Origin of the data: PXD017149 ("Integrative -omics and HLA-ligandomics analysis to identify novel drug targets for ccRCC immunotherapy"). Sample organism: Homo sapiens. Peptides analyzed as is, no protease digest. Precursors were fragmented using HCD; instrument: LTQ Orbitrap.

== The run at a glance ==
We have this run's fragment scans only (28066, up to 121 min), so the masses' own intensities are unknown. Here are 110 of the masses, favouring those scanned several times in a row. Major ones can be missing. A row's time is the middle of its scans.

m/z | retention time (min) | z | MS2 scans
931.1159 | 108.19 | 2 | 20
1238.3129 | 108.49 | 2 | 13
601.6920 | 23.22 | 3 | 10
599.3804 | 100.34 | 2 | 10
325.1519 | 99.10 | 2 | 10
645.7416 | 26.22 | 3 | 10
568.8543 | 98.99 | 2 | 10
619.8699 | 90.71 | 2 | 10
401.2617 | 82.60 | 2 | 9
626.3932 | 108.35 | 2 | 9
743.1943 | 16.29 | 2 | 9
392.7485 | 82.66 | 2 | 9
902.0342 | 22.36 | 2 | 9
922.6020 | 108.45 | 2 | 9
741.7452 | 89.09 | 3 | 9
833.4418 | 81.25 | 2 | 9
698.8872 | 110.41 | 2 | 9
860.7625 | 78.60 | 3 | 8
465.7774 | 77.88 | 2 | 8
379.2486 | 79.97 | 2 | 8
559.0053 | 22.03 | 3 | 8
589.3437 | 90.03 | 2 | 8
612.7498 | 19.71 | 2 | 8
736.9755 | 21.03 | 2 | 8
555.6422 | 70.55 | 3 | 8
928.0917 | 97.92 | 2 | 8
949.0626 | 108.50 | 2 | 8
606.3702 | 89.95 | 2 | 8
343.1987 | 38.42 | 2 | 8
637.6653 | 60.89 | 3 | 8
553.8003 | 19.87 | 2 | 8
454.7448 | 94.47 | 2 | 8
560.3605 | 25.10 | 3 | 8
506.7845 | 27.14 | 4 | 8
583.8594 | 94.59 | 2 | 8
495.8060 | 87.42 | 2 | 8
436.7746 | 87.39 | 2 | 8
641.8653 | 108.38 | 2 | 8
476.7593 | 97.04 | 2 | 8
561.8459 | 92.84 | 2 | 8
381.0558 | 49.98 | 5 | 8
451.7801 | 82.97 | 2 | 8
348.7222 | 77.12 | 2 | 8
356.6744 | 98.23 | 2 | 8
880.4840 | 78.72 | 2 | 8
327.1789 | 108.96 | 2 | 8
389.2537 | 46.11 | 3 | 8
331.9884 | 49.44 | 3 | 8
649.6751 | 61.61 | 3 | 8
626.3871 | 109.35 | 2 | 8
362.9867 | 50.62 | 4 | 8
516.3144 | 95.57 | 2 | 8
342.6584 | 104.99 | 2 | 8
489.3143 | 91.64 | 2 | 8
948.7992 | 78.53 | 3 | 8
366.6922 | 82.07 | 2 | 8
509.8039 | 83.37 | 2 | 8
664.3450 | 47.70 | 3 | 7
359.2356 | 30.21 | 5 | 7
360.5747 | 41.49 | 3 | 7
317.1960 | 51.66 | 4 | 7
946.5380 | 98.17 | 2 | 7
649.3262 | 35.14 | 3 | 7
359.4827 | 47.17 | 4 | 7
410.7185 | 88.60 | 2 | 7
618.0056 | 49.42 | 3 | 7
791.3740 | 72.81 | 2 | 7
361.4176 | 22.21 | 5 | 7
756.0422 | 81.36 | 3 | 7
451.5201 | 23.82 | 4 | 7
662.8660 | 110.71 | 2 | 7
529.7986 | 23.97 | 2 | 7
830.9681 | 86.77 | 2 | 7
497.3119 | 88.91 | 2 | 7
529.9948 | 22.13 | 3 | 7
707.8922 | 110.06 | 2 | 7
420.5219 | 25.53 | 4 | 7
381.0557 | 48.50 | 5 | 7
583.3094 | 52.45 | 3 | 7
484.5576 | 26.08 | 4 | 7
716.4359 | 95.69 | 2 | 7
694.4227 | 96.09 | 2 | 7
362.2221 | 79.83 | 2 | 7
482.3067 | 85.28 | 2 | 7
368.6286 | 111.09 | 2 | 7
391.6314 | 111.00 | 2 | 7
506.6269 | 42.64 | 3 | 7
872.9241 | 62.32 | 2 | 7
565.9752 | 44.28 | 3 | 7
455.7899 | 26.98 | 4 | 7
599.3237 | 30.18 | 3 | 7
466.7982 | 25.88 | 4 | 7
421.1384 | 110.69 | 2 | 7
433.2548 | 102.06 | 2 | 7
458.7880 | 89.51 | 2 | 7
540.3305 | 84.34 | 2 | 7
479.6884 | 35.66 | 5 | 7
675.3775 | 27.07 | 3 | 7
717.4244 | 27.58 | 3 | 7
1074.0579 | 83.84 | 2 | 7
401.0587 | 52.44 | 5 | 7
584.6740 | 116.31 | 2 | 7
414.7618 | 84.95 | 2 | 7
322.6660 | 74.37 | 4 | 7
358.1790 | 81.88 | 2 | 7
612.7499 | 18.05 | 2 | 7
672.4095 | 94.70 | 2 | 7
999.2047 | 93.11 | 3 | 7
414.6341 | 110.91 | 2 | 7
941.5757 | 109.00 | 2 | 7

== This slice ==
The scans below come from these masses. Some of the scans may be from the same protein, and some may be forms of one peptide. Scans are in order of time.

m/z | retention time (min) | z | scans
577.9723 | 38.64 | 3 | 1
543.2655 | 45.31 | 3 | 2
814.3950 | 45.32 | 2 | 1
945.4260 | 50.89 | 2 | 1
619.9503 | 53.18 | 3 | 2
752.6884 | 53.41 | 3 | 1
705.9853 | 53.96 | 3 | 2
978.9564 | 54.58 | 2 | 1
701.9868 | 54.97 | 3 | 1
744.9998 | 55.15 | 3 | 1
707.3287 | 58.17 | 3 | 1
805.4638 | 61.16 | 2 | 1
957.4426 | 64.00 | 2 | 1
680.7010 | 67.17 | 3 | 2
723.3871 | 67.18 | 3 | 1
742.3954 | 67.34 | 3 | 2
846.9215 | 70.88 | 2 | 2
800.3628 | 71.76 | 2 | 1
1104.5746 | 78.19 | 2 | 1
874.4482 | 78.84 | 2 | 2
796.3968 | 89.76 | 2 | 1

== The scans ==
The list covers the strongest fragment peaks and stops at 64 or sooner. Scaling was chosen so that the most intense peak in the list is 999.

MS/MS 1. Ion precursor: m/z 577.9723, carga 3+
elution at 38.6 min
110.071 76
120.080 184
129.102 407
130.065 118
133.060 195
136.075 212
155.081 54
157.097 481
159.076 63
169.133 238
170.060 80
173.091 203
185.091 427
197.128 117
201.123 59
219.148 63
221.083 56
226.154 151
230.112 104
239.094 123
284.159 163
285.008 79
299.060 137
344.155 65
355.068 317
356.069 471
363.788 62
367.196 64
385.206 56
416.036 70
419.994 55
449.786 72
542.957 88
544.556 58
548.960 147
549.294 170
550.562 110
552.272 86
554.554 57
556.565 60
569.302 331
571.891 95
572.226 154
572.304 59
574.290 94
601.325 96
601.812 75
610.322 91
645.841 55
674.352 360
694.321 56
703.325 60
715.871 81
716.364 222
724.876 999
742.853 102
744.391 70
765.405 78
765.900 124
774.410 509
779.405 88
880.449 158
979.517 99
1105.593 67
ID: SPVTGYRVTTTPKNGPG (confidence 99%)
Protein: Fibronectin (FN1, P02751)
Peak labels: 136.08 is Imm-Y; 155.08 is y2-H2O; 157.10 is a2; 159.08 is internal TG; 169.13 is internal PV-CO; 173.09 is y2; 185.09 is b2; 197.13 is internal PV; 201.12 is internal VT; 226.15 is internal PK; 230.11 is y3; 284.16 is b3; 344.16 is y4; 367.20 is b4-H2O; 385.21 is b4; 548.96 is y16(3+); 549.29 is y16(3+) iso1; 552.27 is y6-NH3; 569.30 is y6; 645.84 is y12(2+); 674.35 is y13(2+); 715.87 is y14-H2O(2+); 716.36 is y14-NH3(2+); 724.88 is y14(2+); 765.41 is y15-H2O(2+); 765.90 is y15-NH3(2+); 774.41 is y15(2+)

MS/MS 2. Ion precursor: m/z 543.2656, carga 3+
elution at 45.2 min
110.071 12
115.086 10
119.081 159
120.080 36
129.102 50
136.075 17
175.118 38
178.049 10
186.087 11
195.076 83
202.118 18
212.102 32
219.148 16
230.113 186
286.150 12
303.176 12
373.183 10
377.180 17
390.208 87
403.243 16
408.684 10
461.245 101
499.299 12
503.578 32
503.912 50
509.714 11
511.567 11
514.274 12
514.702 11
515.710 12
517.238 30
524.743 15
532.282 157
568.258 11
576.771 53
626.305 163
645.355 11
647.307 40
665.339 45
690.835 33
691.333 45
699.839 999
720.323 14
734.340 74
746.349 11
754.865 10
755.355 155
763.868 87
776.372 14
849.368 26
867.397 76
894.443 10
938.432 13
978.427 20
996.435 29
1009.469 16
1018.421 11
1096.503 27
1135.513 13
ID: TQFVRFDSDAASQR (confidence 99%)
Protein: HLA class I histocompatibility antigen, A alpha chain (HLA-A, P04439)
Peak labels: 120.08 is Imm-F; 175.12 is y1; 202.12 is a2; 212.10 is b2-H2O; 230.11 is b2; 286.15 is y2-NH3; 303.18 is y2; 373.18 is y3-NH3; 377.18 is b3; 390.21 is y3; 403.24 is internal FVR; 461.25 is y4; 514.27 is y5-H2O; 532.28 is y5; 568.26 is y10-NH3(2+); 576.77 is y10(2+); 626.31 is y11(2+); 647.31 is y6; 690.84 is y12-H2O(2+); 691.33 is y12-H2O(2+) iso1; 699.84 is y12(2+); 734.34 is y7; 754.87 is y13-H2O(2+); 755.36 is y13-NH3(2+); 763.87 is y13(2+); 849.37 is y8; 894.44 is b7; 978.43 is y9-H2O; 996.44 is y9; 1096.50 is b9; 1135.51 is y10-NH3

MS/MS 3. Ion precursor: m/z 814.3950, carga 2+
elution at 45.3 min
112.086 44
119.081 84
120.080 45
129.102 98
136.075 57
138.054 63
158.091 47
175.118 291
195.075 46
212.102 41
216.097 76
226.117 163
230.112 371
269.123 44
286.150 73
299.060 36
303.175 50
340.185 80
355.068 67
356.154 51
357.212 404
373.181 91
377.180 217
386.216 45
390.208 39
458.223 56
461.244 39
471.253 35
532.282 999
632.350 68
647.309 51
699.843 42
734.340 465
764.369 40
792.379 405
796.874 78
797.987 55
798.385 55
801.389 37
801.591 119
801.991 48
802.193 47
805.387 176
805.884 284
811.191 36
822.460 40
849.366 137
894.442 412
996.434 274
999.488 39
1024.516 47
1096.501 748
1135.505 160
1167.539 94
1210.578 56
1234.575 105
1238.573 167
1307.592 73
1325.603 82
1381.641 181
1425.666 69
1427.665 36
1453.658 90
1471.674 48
The same neutral mass as scan 2, at another charge and at about the same time. The peaks in common include that scan's y3, y4, y5, y6, y7, y8, y9 and y12(2+).
ID: TQFVRFDSDAASQR (confidence 99%)
Protein: HLA class I histocompatibility antigen, A alpha chain (HLA-A, P04439)
Peak labels: 112.09 is Imm-R-NH3; 120.08 is Imm-F; 158.09 is y1-NH3; 175.12 is y1; 212.10 is b2-H2O; 216.10 is internal SQ; 230.11 is b2; 286.15 is y2-NH3; 303.18 is y2; 373.18 is y3-NH3; 377.18 is b3; 390.21 is y3; 461.24 is y4; 532.28 is y5; 632.35 is b5; 647.31 is y6; 699.84 is y12(2+); 734.34 is y7; 805.39 is precursor-H2O(2+); 805.88 is precursor-NH3(2+); 849.37 is y8; 894.44 is b7; 996.43 is y9; 1096.50 is b9; 1135.51 is y10-NH3; 1167.54 is b10; 1210.58 is a11; 1234.58 is y11-NH3; 1238.57 is b11; 1307.59 is b12-H2O; 1325.60 is b12; 1381.64 is y12-NH3; 1425.67 is a13; 1453.66 is b13

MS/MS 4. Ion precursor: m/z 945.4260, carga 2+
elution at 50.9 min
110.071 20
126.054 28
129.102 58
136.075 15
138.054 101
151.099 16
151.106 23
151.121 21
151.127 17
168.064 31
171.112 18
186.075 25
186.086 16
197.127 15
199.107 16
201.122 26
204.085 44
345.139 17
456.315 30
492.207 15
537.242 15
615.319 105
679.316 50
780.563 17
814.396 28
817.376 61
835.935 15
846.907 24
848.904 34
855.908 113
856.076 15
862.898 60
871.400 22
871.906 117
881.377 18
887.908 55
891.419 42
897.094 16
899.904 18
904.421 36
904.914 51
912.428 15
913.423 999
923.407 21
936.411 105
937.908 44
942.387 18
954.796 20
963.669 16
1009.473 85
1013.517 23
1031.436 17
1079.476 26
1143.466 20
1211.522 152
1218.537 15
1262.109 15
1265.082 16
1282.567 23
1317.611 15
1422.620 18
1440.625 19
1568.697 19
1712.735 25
ID: DTQFVRFDSDAASQRM(+15.99) (confidence 99%)
Protein: HLA class I histocompatibility antigen, A alpha chain (HLA-A, P04439)
Peak labels: 345.14 is b3; 492.21 is b4; 537.24 is y4; 615.32 is y6-CH4SO; 679.32 is y6; 817.38 is y8-CH4SO; 855.91 is y15-CH4SO(2+); 862.90 is b15(2+); 881.38 is y8; 887.91 is y15(2+); 913.42 is precursor-CH4SO(2+); 936.41 is precursor-H2O(2+); 1009.47 is b8; 1079.48 is b9-NH3; 1143.47 is y10; 1211.52 is b10; 1282.57 is b11; 1422.62 is b13-H2O; 1440.63 is b13; 1568.70 is b14

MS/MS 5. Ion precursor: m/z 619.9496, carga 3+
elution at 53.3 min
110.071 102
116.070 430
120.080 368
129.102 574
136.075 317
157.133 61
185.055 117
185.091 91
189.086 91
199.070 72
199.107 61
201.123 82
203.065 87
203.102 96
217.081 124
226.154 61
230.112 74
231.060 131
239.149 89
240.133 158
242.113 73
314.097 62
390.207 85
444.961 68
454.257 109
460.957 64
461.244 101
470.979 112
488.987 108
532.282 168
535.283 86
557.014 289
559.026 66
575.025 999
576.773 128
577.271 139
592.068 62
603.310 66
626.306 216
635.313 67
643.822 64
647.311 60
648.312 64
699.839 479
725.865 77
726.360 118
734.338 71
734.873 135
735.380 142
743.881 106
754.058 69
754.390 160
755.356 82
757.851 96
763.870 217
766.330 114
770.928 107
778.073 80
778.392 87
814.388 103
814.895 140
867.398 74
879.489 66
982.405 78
Against scan 3, the neutral mass is about 230.05 Da heavier. Shared peaks include scan 3's y3, y4, y5, y6, y7 and y12(2+).
ID: DDTQFVRFDSDAASQR (confidence 99%)
Protein: HLA class I histocompatibility antigen, A alpha chain (HLA-A, P04439)
Peak labels: 120.08 is Imm-F; 203.07 is a2; 230.11 is internal AAS; 231.06 is b2; 314.10 is b3-H2O; 390.21 is y3; 461.24 is y4; 532.28 is y5; 576.77 is y10(2+); 577.27 is y10(2+) iso1; 626.31 is y11(2+); 647.31 is y6; 699.84 is y12(2+); 734.34 is y7; 755.36 is y13-NH3(2+); 763.87 is y13(2+); 814.39 is y14(2+); 814.90 is y14(2+) iso1

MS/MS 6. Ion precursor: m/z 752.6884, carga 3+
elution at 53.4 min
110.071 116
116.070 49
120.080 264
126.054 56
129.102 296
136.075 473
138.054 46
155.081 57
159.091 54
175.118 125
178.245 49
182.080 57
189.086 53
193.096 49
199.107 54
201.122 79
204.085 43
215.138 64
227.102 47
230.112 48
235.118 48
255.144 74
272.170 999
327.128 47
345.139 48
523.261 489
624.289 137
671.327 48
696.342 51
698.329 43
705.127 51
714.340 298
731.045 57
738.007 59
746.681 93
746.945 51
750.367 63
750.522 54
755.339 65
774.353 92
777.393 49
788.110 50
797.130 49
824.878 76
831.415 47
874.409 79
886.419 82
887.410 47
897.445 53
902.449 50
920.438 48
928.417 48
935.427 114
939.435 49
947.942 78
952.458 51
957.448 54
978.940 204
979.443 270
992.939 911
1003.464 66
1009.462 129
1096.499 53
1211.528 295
Relative to scan 4, the neutral mass is about 366.21 Da heavier. Shared peaks include scan 4's b3, b8 and b10.
ID: DTQFVRFDSDAASQRMEPR (confidence 90%)
Protein: HLA class I histocompatibility antigen, A alpha chain (HLA-A, P04439)
Peak labels: 120.08 is Imm-F; 175.12 is y1; 189.09 is a2; 199.11 is internal EP-CO; 227.10 is internal EP; 230.11 is internal TQ; 255.14 is y2-NH3; 272.17 is y2; 327.13 is b3-H2O; 345.14 is b3; 523.26 is y9(2+); 624.29 is y11(2+); 671.33 is y5-NH3; 714.34 is y18(3+); 746.68 is precursor-H2O(3+); 755.34 is y13(2+); 824.88 is y14-NH3(2+); 874.41 is y15-NH3(2+); 886.42 is y7-NH3; 928.42 is b16(2+); 947.94 is y16-NH3(2+); 957.45 is y8-NH3; 992.94 is b17(2+); 1009.46 is b8; 1096.50 is b9; 1211.53 is b10

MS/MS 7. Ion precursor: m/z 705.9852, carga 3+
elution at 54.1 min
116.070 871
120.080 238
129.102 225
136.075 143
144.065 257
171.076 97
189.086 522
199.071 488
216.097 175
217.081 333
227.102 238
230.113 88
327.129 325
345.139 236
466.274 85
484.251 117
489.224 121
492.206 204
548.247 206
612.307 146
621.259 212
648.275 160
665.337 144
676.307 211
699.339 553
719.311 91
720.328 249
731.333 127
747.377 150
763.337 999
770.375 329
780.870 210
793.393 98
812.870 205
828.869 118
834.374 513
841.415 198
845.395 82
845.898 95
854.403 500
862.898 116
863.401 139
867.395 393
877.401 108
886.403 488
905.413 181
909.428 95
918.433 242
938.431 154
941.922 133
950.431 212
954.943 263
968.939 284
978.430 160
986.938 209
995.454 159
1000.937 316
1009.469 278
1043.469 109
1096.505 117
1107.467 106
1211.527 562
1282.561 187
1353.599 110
Compared with scan 4, the neutral mass is about 226.10 Da heavier. Recurring here: scan 4's b3, b4, b8, b10, b11 and b15(2+). Moved by the same mass: that scan's y4 to 763.34 (y6 here), y6 to 905.41 (y8 here), y8 to 1107.47 (y10 here).
ID: DTQFVRFDSDAASQRM(+15.99)EP (confidence 99%)
Protein: HLA class I histocompatibility antigen, A alpha chain (HLA-A, P04439)
Peak labels: 116.07 is y1; 120.08 is Imm-F; 189.09 is a2; 199.07 is b2-H2O; 216.10 is internal SQ; 217.08 is b2; 227.10 is y2-H2O; 230.11 is internal TQ; 327.13 is b3-H2O; 345.14 is b3; 484.25 is y4-CH4SO; 492.21 is b4; 548.25 is y4; 612.31 is y5-CH4SO; 676.31 is y5; 699.34 is y6-CH4SO; 747.38 is b6; 763.34 is y6; 770.38 is y7-CH4SO; 780.87 is y14-CH4SO(2+); 812.87 is y14(2+); 834.37 is y7; 841.42 is y8-CH4SO; 854.40 is y15-CH4SO(2+); 862.90 is b15(2+); 863.40 is b15(2+) iso1; 877.40 is y15-H2O(2+); 886.40 is y15(2+); 905.41 is y8; 918.43 is y16-CH4SO(2+); 941.92 is y16-NH3(2+); 950.43 is y16(2+); 1000.94 is b17(2+); 1009.47 is b8; 1043.47 is y10-CH4SO; 1096.51 is b9; 1107.47 is y10; 1211.53 is b10; 1282.56 is b11; 1353.60 is b12

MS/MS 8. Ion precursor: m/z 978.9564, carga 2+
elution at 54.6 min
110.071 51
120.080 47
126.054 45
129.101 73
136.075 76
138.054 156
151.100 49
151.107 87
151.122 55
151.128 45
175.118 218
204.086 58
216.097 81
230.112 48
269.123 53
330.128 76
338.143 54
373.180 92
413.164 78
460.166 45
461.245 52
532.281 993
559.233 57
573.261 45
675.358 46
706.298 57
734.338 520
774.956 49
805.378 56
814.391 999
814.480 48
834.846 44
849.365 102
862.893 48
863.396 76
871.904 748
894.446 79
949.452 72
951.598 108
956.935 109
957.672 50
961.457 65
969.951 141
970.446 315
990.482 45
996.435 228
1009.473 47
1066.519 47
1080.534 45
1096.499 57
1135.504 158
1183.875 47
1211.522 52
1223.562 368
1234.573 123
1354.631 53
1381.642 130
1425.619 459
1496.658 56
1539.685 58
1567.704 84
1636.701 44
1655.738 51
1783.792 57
Against scan 5, this peptide measures about 99.07 Da heavier. Shared peaks include scan 5's y4, y5, y7 and y14(2+). Moved by the same mass: scan 5's b2 to 330.13 (b3 here).
ID: VDDTQFVRFDSDAASQR (confidence 99%)
Protein: HLA class I histocompatibility antigen, A alpha chain (HLA-A, P04439)
Peak labels: 120.08 is Imm-F; 175.12 is y1; 216.10 is internal SQ; 230.11 is internal TQ; 330.13 is b3; 373.18 is y3-NH3; 413.16 is b4-H2O; 460.17 is internal DDTQ; 461.25 is y4; 532.28 is y5; 559.23 is b5; 706.30 is b6; 734.34 is y7; 814.39 is y14(2+); 849.37 is y8; 862.89 is y15-H2O(2+); 863.40 is y15-NH3(2+); 871.90 is y15(2+); 969.95 is precursor-H2O(2+); 970.45 is precursor-NH3(2+); 996.44 is y9; 1135.50 is y10-NH3; 1223.56 is b10; 1234.57 is y11-NH3; 1381.64 is y12-NH3; 1425.62 is b12; 1496.66 is b13; 1567.70 is b14; 1636.70 is b15-H2O

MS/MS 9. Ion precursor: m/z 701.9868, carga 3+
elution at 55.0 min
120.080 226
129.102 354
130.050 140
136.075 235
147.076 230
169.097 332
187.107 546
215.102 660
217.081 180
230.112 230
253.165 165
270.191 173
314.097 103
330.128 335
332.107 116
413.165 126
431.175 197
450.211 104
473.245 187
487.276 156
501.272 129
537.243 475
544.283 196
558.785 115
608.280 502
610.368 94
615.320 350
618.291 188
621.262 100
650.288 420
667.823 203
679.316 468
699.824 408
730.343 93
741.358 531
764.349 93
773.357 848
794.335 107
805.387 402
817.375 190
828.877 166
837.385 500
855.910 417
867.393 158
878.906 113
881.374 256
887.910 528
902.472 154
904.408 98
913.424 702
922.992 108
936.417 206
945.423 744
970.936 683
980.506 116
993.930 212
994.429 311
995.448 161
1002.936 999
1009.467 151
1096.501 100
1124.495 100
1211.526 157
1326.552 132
Compared with scan 4, the neutral mass is about 214.10 Da heavier. The peaks in common include scan 4's y4, y6, y8 and y15(2+).
ID: VDDTQFVRFDSDAASQRM(+15.99) (confidence 99%)
Protein: HLA class I histocompatibility antigen, A alpha chain (HLA-A, P04439)
Peak labels: 120.08 is Imm-F; 187.11 is a2; 215.10 is b2; 217.08 is internal DT; 230.11 is internal TQ; 314.10 is internal DDT-H2O; 330.13 is b3; 332.11 is internal DDT; 413.17 is b4-H2O; 431.18 is b4; 450.21 is y3; 473.25 is y4-CH4SO; 537.24 is y4; 544.28 is y5-CH4SO; 608.28 is y5; 615.32 is y6-CH4SO; 618.29 is y11-CH4SO(2+); 650.29 is y11(2+); 667.82 is y12-CH4SO(2+); 679.32 is y6; 699.82 is y12(2+); 730.34 is y7-CH4SO; 741.36 is y13-CH4SO(2+); 764.35 is y13-H2O(2+); 773.36 is y13(2+); 805.39 is y14-CH4SO(2+); 817.38 is y8-CH4SO; 828.88 is y14-NH3(2+); 837.39 is y14(2+); 855.91 is y15-CH4SO(2+); 878.91 is y15-H2O(2+); 881.37 is y8; 887.91 is y15(2+); 913.42 is y16-CH4SO(2+); 936.42 is y16-H2O(2+); 945.42 is y16(2+); 970.94 is y17-CH4SO(2+); 993.93 is y17-H2O(2+); 994.43 is y17-NH3(2+); 1002.94 is y17(2+)

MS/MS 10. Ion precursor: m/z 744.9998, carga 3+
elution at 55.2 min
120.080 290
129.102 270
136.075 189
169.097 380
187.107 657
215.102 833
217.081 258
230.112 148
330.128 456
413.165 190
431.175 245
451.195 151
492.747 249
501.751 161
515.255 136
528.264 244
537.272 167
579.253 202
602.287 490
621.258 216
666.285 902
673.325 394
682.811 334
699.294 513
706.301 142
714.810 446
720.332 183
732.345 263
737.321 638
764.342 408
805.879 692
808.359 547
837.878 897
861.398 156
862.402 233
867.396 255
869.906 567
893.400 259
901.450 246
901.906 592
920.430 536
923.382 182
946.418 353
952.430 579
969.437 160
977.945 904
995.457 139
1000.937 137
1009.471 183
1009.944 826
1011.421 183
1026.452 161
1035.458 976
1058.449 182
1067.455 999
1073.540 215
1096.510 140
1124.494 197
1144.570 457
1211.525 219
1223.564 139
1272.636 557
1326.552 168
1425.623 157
Against scan 9, the neutral mass is about 129.04 Da heavier. Shared peaks include scan 9's b2, b3 and b4. Shifted by that mass, divided by the ion's charge: scan 9's y3 to 579.25 (y4 here), y4 to 666.29 (y5 here), y5 to 737.32 (y6 here), y6 to 808.36 (y7 here), y11(2+) to 714.81 (y12(2+) here).
ID: VDDTQFVRFDSDAASQRM(+15.99)E (confidence 99%)
Protein: HLA class I histocompatibility antigen, A alpha chain (HLA-A, P04439)
Peak labels: 120.08 is Imm-F; 187.11 is a2; 215.10 is b2; 217.08 is internal DT; 230.11 is internal TQ; 330.13 is b3; 413.17 is b4-H2O; 431.18 is b4; 451.20 is y3; 515.26 is y4-CH4SO; 579.25 is y4; 602.29 is y5-CH4SO; 666.29 is y5; 673.33 is y6-CH4SO; 682.81 is y12-CH4SO(2+); 706.30 is b6; 714.81 is y12(2+); 732.35 is y13-CH4SO(2+); 737.32 is y6; 764.34 is y13(2+); 805.88 is y14-CH4SO(2+); 808.36 is y7; 837.88 is y14(2+); 869.91 is y15-CH4SO(2+); 893.40 is y15-NH3(2+); 901.91 is y15(2+); 920.43 is y16-CH4SO(2+); 923.38 is y8; 946.42 is y9-CH4SO; 952.43 is y16(2+); 977.95 is y17-CH4SO(2+); 1000.94 is y17-H2O(2+); 1009.94 is y17(2+); 1035.46 is y18-CH4SO(2+); 1058.45 is y18-H2O(2+); 1067.46 is y18(2+); 1223.56 is b10; 1425.62 is b12

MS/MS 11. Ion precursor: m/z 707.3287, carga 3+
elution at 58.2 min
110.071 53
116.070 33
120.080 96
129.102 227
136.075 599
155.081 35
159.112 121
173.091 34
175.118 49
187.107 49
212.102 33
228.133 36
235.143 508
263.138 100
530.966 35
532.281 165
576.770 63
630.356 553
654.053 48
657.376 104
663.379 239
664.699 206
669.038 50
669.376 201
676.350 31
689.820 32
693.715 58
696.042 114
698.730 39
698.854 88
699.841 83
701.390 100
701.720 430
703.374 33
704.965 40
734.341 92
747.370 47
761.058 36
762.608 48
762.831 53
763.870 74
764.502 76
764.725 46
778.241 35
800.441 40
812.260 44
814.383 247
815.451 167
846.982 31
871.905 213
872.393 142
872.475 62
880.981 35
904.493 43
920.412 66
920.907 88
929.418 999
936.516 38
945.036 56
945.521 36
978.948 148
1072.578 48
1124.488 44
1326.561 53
Compared with scan 8, this peptide measures about 163.07 Da heavier. The peaks in common include scan 8's y1, y5, y7 and y15(2+).
ID: YVDDTQFVRFDSDAASQR (confidence 99%)
Protein: HLA class I histocompatibility antigen, A alpha chain (HLA-A, P04439)
Peak labels: 120.08 is Imm-F; 136.08 is Imm-Y; 175.12 is y1; 235.14 is a2; 263.14 is b2; 532.28 is y5; 576.77 is y10(2+); 699.84 is y12(2+); 734.34 is y7; 763.87 is y13(2+); 871.91 is y15(2+); 920.41 is y16-H2O(2+); 920.91 is y16-NH3(2+); 929.42 is y16(2+); 978.95 is y17(2+)

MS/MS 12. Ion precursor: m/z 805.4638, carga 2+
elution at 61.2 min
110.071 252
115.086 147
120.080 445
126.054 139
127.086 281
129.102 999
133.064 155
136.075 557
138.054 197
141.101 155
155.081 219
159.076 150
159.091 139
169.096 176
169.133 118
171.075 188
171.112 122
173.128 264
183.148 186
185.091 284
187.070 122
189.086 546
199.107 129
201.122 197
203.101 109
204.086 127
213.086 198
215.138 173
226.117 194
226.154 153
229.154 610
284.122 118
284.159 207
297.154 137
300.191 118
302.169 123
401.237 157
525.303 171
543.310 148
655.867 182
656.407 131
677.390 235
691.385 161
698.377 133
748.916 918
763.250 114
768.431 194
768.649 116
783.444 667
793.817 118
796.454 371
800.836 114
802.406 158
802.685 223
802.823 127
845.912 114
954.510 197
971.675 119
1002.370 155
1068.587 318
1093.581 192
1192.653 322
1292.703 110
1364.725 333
ID: TSIVVRWSRPQAPI (confidence 99%)
Protein: Fibronectin (FN1, P02751)
Peak labels: 159.09 is Imm-W; 171.08 is b2-H2O; 189.09 is b2; 229.15 is y2; 284.16 is b3-H2O; 297.15 is internal PQA; 300.19 is y3; 302.17 is b3; 401.24 is b4; 525.30 is y5; 543.31 is b9(2+); 655.87 is b11(2+); 656.41 is b6; 691.39 is b12(2+); 768.43 is y7; 796.45 is precursor-H2O(2+); 954.51 is y8; 1068.59 is b9-NH3; 1093.58 is y9-NH3; 1192.65 is y10-NH3; 1364.73 is b12-NH3

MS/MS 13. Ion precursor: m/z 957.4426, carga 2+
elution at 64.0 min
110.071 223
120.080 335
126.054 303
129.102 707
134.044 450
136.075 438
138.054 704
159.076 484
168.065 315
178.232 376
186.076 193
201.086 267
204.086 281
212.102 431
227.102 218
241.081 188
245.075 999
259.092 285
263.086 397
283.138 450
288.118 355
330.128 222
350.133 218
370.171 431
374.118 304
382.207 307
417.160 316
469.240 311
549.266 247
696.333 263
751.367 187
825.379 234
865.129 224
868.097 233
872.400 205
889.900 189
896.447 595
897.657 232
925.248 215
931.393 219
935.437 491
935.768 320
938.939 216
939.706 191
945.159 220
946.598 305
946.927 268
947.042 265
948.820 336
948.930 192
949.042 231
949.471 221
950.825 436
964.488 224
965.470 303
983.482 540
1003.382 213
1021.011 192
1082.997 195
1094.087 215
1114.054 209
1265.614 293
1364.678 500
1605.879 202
ID: AKYADFSISPNAVSAEED (confidence 90%)
Protein: Microfibril-associated glycoprotein 4 (MFAP4, P55083)
Peak labels: 120.08 is Imm-F; 134.04 is y1; 136.08 is Imm-Y; 245.08 is y2-H2O; 263.09 is y2; 283.14 is internal PNA; 288.12 is internal SAE; 330.13 is internal AEE; 350.13 is internal YAD; 370.17 is internal SPNA; 374.12 is y3-H2O; 382.21 is internal PNAV; 417.16 is internal SAEE; 469.24 is internal PNAVS; 549.27 is b5; 696.33 is b6; 896.45 is b8; 931.39 is y9; 948.93 is precursor-NH3(2+); 965.47 is b9-H2O; 983.48 is b9; 1265.61 is b12; 1364.68 is b13

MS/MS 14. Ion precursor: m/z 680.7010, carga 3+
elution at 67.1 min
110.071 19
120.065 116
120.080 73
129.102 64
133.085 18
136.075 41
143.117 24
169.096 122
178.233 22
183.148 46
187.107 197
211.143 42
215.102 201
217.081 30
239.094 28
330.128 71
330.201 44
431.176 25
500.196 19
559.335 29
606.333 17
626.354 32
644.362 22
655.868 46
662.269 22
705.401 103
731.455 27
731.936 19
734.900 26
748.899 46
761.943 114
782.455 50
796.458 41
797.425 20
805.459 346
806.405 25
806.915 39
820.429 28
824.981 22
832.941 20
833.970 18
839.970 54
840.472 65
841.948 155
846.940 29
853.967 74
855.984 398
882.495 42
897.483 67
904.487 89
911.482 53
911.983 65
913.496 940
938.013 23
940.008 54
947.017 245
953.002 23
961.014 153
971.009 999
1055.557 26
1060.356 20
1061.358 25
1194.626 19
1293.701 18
ID: VDDTSIVVRWSRPQAPIT (confidence 99%)
Protein: Fibronectin (FN1, P02751)
Peak labels: 120.07 is y1; 169.10 is internal AP; 183.15 is internal PI-CO; 187.11 is a2; 211.14 is internal PI; 215.10 is b2; 217.08 is internal DT; 330.13 is b3; 330.20 is y3; 431.18 is b4; 500.20 is b5-H2O; 606.33 is y10(2+); 626.35 is y6; 655.87 is y11(2+); 705.40 is y12(2+); 761.94 is y13(2+); 782.46 is y7; 796.46 is y14-H2O(2+); 805.46 is y14(2+); 820.43 is b14(2+); 846.94 is b15-H2O(2+); 855.98 is y15(2+); 913.50 is y16(2+); 961.01 is b17(2+); 971.01 is y17(2+); 1055.56 is y9; 1194.63 is y10-NH3; 1293.70 is y11-NH3

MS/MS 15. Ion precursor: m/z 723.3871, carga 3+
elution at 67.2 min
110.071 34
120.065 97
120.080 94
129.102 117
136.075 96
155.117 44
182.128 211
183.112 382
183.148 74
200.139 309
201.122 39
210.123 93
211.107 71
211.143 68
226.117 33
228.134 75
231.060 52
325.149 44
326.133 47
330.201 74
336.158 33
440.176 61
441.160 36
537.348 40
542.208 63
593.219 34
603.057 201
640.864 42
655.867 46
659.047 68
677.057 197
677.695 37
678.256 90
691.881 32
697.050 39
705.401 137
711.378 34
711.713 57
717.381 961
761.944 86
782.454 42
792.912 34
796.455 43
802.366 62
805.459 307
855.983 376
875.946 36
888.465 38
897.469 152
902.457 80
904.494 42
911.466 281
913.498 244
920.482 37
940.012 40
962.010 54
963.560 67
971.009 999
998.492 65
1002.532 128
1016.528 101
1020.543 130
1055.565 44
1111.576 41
Relative to scan 14, the neutral mass is about 128.06 Da heavier. Recurring here: that scan's y9, y11(2+), y12(2+), y13(2+), y14(2+), y15(2+), y16(2+) and y17(2+).
ID: QVDDTSIVVRWSRPQAPIT (confidence 99%)
Protein: Fibronectin (FN1, P02751)
Peak labels: 120.07 is y1; 183.11 is internal SI-H2O; 183.15 is internal PI-CO; 200.14 is a2; 201.12 is internal SI; 210.12 is b2-H2O; 211.11 is b2-NH3; 211.14 is internal PI; 226.12 is internal PQ; 228.13 is b2; 231.06 is internal DD; 325.15 is b3-H2O; 326.13 is b3-NH3; 330.20 is y3; 440.18 is b4-H2O; 441.16 is b4-NH3; 542.21 is b5-NH3; 655.87 is y11(2+); 705.40 is y12(2+); 717.38 is precursor-H2O(3+); 761.94 is y13(2+); 782.45 is y7; 796.46 is y14-H2O(2+); 805.46 is y14(2+); 855.98 is y15(2+); 875.95 is b15-NH3(2+); 904.49 is y16-H2O(2+); 911.47 is b16-NH3(2+); 913.50 is y16(2+); 962.01 is y17-H2O(2+); 971.01 is y17(2+); 1016.53 is b18-NH3(2+); 1020.54 is y18(2+); 1055.57 is y9

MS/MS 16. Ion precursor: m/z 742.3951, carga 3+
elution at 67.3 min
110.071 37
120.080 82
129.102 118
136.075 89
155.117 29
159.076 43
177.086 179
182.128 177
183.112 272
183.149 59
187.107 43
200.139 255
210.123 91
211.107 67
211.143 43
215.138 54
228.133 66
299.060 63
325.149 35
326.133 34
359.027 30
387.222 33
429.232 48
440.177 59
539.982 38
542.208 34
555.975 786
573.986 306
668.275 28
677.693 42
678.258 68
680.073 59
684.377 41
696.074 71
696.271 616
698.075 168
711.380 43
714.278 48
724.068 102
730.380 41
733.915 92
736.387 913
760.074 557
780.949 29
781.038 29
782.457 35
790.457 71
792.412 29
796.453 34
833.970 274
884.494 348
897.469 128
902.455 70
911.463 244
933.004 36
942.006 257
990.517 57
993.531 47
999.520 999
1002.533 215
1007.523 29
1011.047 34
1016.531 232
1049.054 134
Compared with scan 15, this peptide measures about 57.02 Da heavier. The peaks in common include that scan's b2. Shifted by that mass, divided by the ion's charge: that scan's y1 to 177.09 (y2 here), y3 to 387.22 (y4 here), y11(2+) to 684.38 (y12(2+) here), y12(2+) to 733.92 (y13(2+) here), y13(2+) to 790.46 (y14(2+) here).
ID: QVDDTSIVVRWSRPQAPITG (confidence 99%)
Protein: Fibronectin (FN1, P02751)
Peak labels: 159.08 is y2-H2O; 177.09 is y2; 183.15 is internal PI-CO; 200.14 is a2; 210.12 is b2-H2O; 211.11 is b2-NH3; 211.14 is internal PI; 215.14 is internal IT; 228.13 is b2; 325.15 is b3-H2O; 326.13 is b3-NH3; 387.22 is y4; 440.18 is b4-H2O; 542.21 is b5-NH3; 684.38 is y12(2+); 733.92 is y13(2+); 736.39 is precursor-H2O(3+); 790.46 is y14(2+); 833.97 is y15(2+); 884.49 is y16(2+); 911.46 is b16-NH3(2+); 933.00 is y17-H2O(2+); 942.01 is y17(2+); 990.52 is y18-H2O(2+); 999.52 is y18(2+); 1016.53 is b18-NH3(2+); 1049.05 is y19(2+)

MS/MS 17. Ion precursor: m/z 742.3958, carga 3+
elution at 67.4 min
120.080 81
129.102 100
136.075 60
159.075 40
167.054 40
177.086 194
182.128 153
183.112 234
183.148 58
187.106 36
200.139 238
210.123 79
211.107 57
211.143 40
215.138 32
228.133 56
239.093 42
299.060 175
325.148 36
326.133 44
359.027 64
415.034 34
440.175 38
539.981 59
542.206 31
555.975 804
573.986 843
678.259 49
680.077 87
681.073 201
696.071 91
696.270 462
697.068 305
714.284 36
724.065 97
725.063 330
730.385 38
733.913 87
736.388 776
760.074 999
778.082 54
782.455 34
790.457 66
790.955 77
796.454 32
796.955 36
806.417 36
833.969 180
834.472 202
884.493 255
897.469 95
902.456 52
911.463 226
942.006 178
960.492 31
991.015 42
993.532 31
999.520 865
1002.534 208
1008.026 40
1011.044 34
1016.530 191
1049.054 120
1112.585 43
The same precursor as scan 16 and at about the same time. The peaks in common include scan 16's y2, y13(2+), y14(2+), y15(2+), y16(2+), y17(2+), y18(2+) and y19(2+).
ID: QVDDTSIVVRWSRPQAPITG (confidence 90%)
Protein: Fibronectin (FN1, P02751)
Peak labels: 159.08 is y2-H2O; 177.09 is y2; 200.14 is a2; 210.12 is b2-H2O; 211.11 is b2-NH3; 228.13 is b2; 325.15 is b3-H2O; 326.13 is b3-NH3; 440.18 is b4-H2O; 542.21 is b5-NH3; 733.91 is y13(2+); 736.39 is precursor-H2O(3+); 790.46 is y14(2+); 790.96 is y14(2+) iso1; 833.97 is y15(2+); 834.47 is y15(2+) iso1; 884.49 is y16(2+); 911.46 is b16-NH3(2+); 942.01 is y17(2+); 991.02 is y18-NH3(2+); 999.52 is y18(2+); 1016.53 is b18-NH3(2+); 1049.05 is y19(2+); 1112.59 is y10

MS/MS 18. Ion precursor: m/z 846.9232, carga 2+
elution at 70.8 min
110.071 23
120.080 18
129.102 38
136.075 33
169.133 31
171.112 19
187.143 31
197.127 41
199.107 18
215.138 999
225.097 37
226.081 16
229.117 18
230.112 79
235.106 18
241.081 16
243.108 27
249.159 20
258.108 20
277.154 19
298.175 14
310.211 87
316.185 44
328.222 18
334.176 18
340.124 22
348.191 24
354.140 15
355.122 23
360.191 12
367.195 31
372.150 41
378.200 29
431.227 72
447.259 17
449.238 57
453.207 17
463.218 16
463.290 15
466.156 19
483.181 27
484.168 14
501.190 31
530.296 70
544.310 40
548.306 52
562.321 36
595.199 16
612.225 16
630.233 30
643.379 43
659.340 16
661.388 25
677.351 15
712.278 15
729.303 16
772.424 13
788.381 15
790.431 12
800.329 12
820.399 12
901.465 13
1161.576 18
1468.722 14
ID: ITIYAVEENQESTPV (confidence 99%)
Protein: Fibronectin (FN1, P02751)
Peak labels: 136.08 is Imm-Y; 171.11 is internal AV; 187.14 is a2; 197.13 is b2-H2O; 199.11 is internal TP; 215.14 is b2; 229.12 is internal VE; 230.11 is internal QE-CO; 235.11 is internal YA; 243.11 is internal NQ; 249.16 is internal IY-CO; 258.11 is internal QE; 277.15 is internal IY; 298.18 is y3-H2O; 310.21 is b3-H2O; 316.19 is y3; 328.22 is b3; 334.18 is internal YAV; 348.19 is internal IYA; 354.14 is internal ENQ-H2O; 360.19 is internal TIY-H2O; 372.15 is internal ENQ; 378.20 is internal TIY; 447.26 is internal IYAV; 449.24 is internal TIYA; 463.22 is internal YAVE; 501.19 is internal EENQ; 544.31 is b5-H2O; 562.32 is b5; 643.38 is b6-H2O; 661.39 is b6; 772.42 is b7-H2O; 790.43 is b7; 901.47 is b8-H2O; 1161.58 is b10

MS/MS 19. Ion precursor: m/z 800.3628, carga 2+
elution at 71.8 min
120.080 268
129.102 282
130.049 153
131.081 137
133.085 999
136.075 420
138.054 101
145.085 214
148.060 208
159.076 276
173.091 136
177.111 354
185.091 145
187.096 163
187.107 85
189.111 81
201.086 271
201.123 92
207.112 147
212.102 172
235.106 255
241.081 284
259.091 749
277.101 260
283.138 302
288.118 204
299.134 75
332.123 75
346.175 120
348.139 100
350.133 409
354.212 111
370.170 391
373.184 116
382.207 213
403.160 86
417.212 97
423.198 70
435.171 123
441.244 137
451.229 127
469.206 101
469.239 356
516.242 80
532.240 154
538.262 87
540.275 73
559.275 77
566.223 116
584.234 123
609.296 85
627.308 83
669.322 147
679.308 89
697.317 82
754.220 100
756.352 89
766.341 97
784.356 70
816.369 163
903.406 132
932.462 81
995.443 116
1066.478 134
ID: YADFSISPNAVSAEE (confidence 99%)
Protein: Microfibril-associated glycoprotein 4 (MFAP4, P55083)
Peak labels: 120.08 is Imm-F; 130.05 is y1-H2O; 136.08 is Imm-Y; 148.06 is y1; 207.11 is a2; 235.11 is b2; 259.09 is y2-H2O; 277.10 is y2; 283.14 is internal PNA; 288.12 is internal SAE; 299.13 is internal SPN; 332.12 is b3-H2O; 348.14 is y3; 350.13 is b3; 370.17 is internal SPNA; 382.21 is internal PNAV; 435.17 is y4; 469.24 is internal PNAVS; 540.28 is internal PNAVSA; 566.22 is b5-H2O; 584.23 is b5; 669.32 is a6; 679.31 is b6-H2O; 697.32 is b6; 756.35 is a7; 766.34 is b7-H2O; 784.36 is b7; 816.37 is y8; 903.41 is y9; 995.44 is b9; 1066.48 is b10

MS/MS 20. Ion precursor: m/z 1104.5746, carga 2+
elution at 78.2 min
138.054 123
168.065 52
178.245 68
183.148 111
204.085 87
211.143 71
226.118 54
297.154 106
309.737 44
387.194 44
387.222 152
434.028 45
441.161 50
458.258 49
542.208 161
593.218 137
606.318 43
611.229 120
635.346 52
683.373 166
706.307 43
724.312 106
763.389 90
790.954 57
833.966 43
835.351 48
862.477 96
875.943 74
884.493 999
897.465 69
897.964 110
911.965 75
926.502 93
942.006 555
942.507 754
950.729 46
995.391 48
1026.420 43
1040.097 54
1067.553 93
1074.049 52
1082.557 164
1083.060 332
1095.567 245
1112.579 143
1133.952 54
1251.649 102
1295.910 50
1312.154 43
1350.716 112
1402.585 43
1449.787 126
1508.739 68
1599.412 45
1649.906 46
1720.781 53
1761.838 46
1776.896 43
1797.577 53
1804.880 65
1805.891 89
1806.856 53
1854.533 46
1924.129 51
Compared with scan 16, the neutral mass is about 17.03 Da lighter. Recurring here: scan 16's y4, y15(2+), y16(2+) and y17(2+).
ID: (-17.03)-QVDDTSIVVRWSRPQAPITG (confidence 90%)
Protein: Fibronectin (FN1, P02751)
Peak labels: 183.15 is internal PI-CO; 211.14 is internal PI; 226.12 is internal PQ; 297.15 is internal PQA; 387.22 is y4; 441.16 is b4; 458.26 is y5; 542.21 is b5; 611.23 is b6-H2O; 683.37 is y7; 724.31 is b7-H2O; 763.39 is b13(2+); 833.97 is y15(2+); 875.94 is b15(2+); 884.49 is y16(2+); 926.50 is y9; 942.01 is y17(2+); 942.51 is y17(2+) iso1; 1095.57 is precursor-H2O(2+); 1112.58 is y10; 1251.65 is y11-NH3; 1350.72 is y12-NH3; 1449.79 is y13-NH3; 1508.74 is b13-NH3; 1649.91 is y15-NH3; 1804.88 is b16-NH3; 1805.89 is b16-NH3 iso1

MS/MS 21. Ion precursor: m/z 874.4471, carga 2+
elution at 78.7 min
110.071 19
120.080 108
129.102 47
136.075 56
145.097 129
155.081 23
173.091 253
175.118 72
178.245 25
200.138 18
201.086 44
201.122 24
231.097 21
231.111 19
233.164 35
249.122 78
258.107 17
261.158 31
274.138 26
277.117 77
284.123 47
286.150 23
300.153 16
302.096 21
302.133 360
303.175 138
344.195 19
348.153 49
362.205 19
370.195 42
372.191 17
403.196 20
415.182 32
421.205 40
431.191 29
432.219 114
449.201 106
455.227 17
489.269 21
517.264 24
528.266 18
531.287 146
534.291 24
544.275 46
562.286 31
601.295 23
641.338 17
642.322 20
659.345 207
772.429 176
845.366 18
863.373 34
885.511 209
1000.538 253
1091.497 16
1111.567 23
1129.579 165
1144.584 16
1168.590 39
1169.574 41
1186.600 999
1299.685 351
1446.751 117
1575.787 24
ID: TAEFLGEDLLQVEQR (confidence 99%)
Protein: SH3 domain-binding protein 1 (SH3BP1, Q9Y3L3)
Peak labels: 120.08 is Imm-F; 145.10 is a2; 155.08 is b2-H2O; 173.09 is b2; 175.12 is y1; 201.09 is internal AE; 233.16 is internal FL-CO; 249.12 is internal EF-CO; 258.11 is internal EQ; 261.16 is internal FL; 274.14 is a3; 277.12 is internal EF; 284.12 is b3-H2O; 286.15 is y2-NH3; 300.15 is internal LGE; 302.10 is internal GED; 302.13 is b3; 303.18 is y2; 348.15 is internal AEF; 415.18 is internal LGED; 421.21 is a4; 431.19 is b4-H2O; 432.22 is y3; 449.20 is b4; 531.29 is y4; 534.29 is a5; 544.28 is b5-H2O; 562.29 is b5; 601.30 is b6-H2O; 641.34 is y5-H2O; 642.32 is y5-NH3; 659.35 is y5; 772.43 is y6; 845.37 is b8-H2O; 863.37 is b8; 885.51 is y7; 1000.54 is y8; 1111.57 is y9-H2O; 1129.58 is y9; 1168.59 is y10-H2O; 1169.57 is y10-NH3; 1186.60 is y10; 1299.69 is y11; 1446.75 is y12; 1575.79 is y13

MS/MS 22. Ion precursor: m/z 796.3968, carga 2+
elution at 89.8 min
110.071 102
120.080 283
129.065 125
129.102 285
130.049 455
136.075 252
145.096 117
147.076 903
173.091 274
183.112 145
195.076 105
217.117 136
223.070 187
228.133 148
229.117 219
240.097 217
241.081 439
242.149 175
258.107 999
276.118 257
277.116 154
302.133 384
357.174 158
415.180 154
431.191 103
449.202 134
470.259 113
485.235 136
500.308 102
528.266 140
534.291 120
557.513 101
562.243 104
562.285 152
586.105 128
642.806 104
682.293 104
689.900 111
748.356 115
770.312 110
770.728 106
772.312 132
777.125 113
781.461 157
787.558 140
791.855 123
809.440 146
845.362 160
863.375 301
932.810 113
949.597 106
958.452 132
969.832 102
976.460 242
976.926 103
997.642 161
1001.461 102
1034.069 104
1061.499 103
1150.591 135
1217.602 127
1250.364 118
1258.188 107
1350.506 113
Relative to scan 21, the neutral mass is about 156.10 Da lighter. Shared peaks include scan 21's b2, b3, b4, b5 and b8. Shifted by that mass: scan 21's y2 to 147.08 (y1 here), y3 to 276.12 (y2 here).
ID: TAEFLGEDLLQVEQ (confidence 99%)
Protein: SH3 domain-binding protein 1 (SH3BP1, Q9Y3L3)
Peak labels: 120.08 is Imm-F; 129.07 is y1-H2O; 130.05 is y1-NH3; 145.10 is a2; 147.08 is y1; 173.09 is b2; 228.13 is internal QV; 229.12 is internal DL; 242.15 is internal LQ; 258.11 is y2-H2O; 276.12 is y2; 277.12 is internal EF; 302.13 is b3; 357.17 is y3-H2O; 415.18 is internal LGED; 431.19 is b4-H2O; 449.20 is b4; 470.26 is internal DLLQ; 485.24 is y4-H2O; 534.29 is a5; 562.29 is b5; 845.36 is b8-H2O; 863.38 is b8; 958.45 is b9-H2O; 976.46 is b9; 1217.60 is b11

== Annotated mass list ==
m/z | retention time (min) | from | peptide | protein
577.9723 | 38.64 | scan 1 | SPVTGYRVTTTPKNGPG | FN1
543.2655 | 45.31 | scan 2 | TQFVRFDSDAASQR | HLA-A
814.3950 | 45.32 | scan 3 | TQFVRFDSDAASQR | HLA-A
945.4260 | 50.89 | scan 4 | DTQFVRFDSDAASQRM(+15.99) | HLA-A
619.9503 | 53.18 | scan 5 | DDTQFVRFDSDAASQR | HLA-A
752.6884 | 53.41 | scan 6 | DTQFVRFDSDAASQRMEPR | HLA-A
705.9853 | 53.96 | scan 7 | DTQFVRFDSDAASQRM(+15.99)EP | HLA-A
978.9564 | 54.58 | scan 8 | VDDTQFVRFDSDAASQR | HLA-A
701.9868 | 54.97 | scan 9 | VDDTQFVRFDSDAASQRM(+15.99) | HLA-A
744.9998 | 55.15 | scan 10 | VDDTQFVRFDSDAASQRM(+15.99)E | HLA-A
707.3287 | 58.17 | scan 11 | YVDDTQFVRFDSDAASQR | HLA-A
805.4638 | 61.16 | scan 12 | TSIVVRWSRPQAPI | FN1
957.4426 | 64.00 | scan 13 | AKYADFSISPNAVSAEED | MFAP4
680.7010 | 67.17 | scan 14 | VDDTSIVVRWSRPQAPIT | FN1
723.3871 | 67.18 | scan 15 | QVDDTSIVVRWSRPQAPIT | FN1
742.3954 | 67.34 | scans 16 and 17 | QVDDTSIVVRWSRPQAPITG | FN1
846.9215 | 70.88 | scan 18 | ITIYAVEENQESTPV | FN1
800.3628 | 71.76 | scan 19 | YADFSISPNAVSAEE | MFAP4
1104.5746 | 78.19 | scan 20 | (-17.03)-QVDDTSIVVRWSRPQAPITG | FN1
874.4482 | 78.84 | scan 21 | TAEFLGEDLLQVEQR | SH3BP1
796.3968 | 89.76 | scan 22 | TAEFLGEDLLQVEQ | SH3BP1

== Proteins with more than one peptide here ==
- Scans 1, 12, 14, 15, 16, 17, 18 and 20: 6 peptides of Fibronectin (FN1, P02751). These scans cover residues 821-840, 878-892 and 1658-1674 of its 2477 residues.
- Scans 2, 3, 4, 5, 6, 7, 8, 9, 10 and 11: 9 peptides of HLA class I histocompatibility antigen, A alpha chain (HLA-A, P04439). These scans cover residues 51-72 of its 365 residues.
- Scans 13 and 19: 2 peptides of Microfibril-associated glycoprotein 4 (MFAP4, P55083). These scans cover residues 142-159 of its 255 residues.
- Scans 21 and 22: 2 peptides of SH3 domain-binding protein 1 (SH3BP1, Q9Y3L3). These scans cover residues 24-38 of its 701 residues.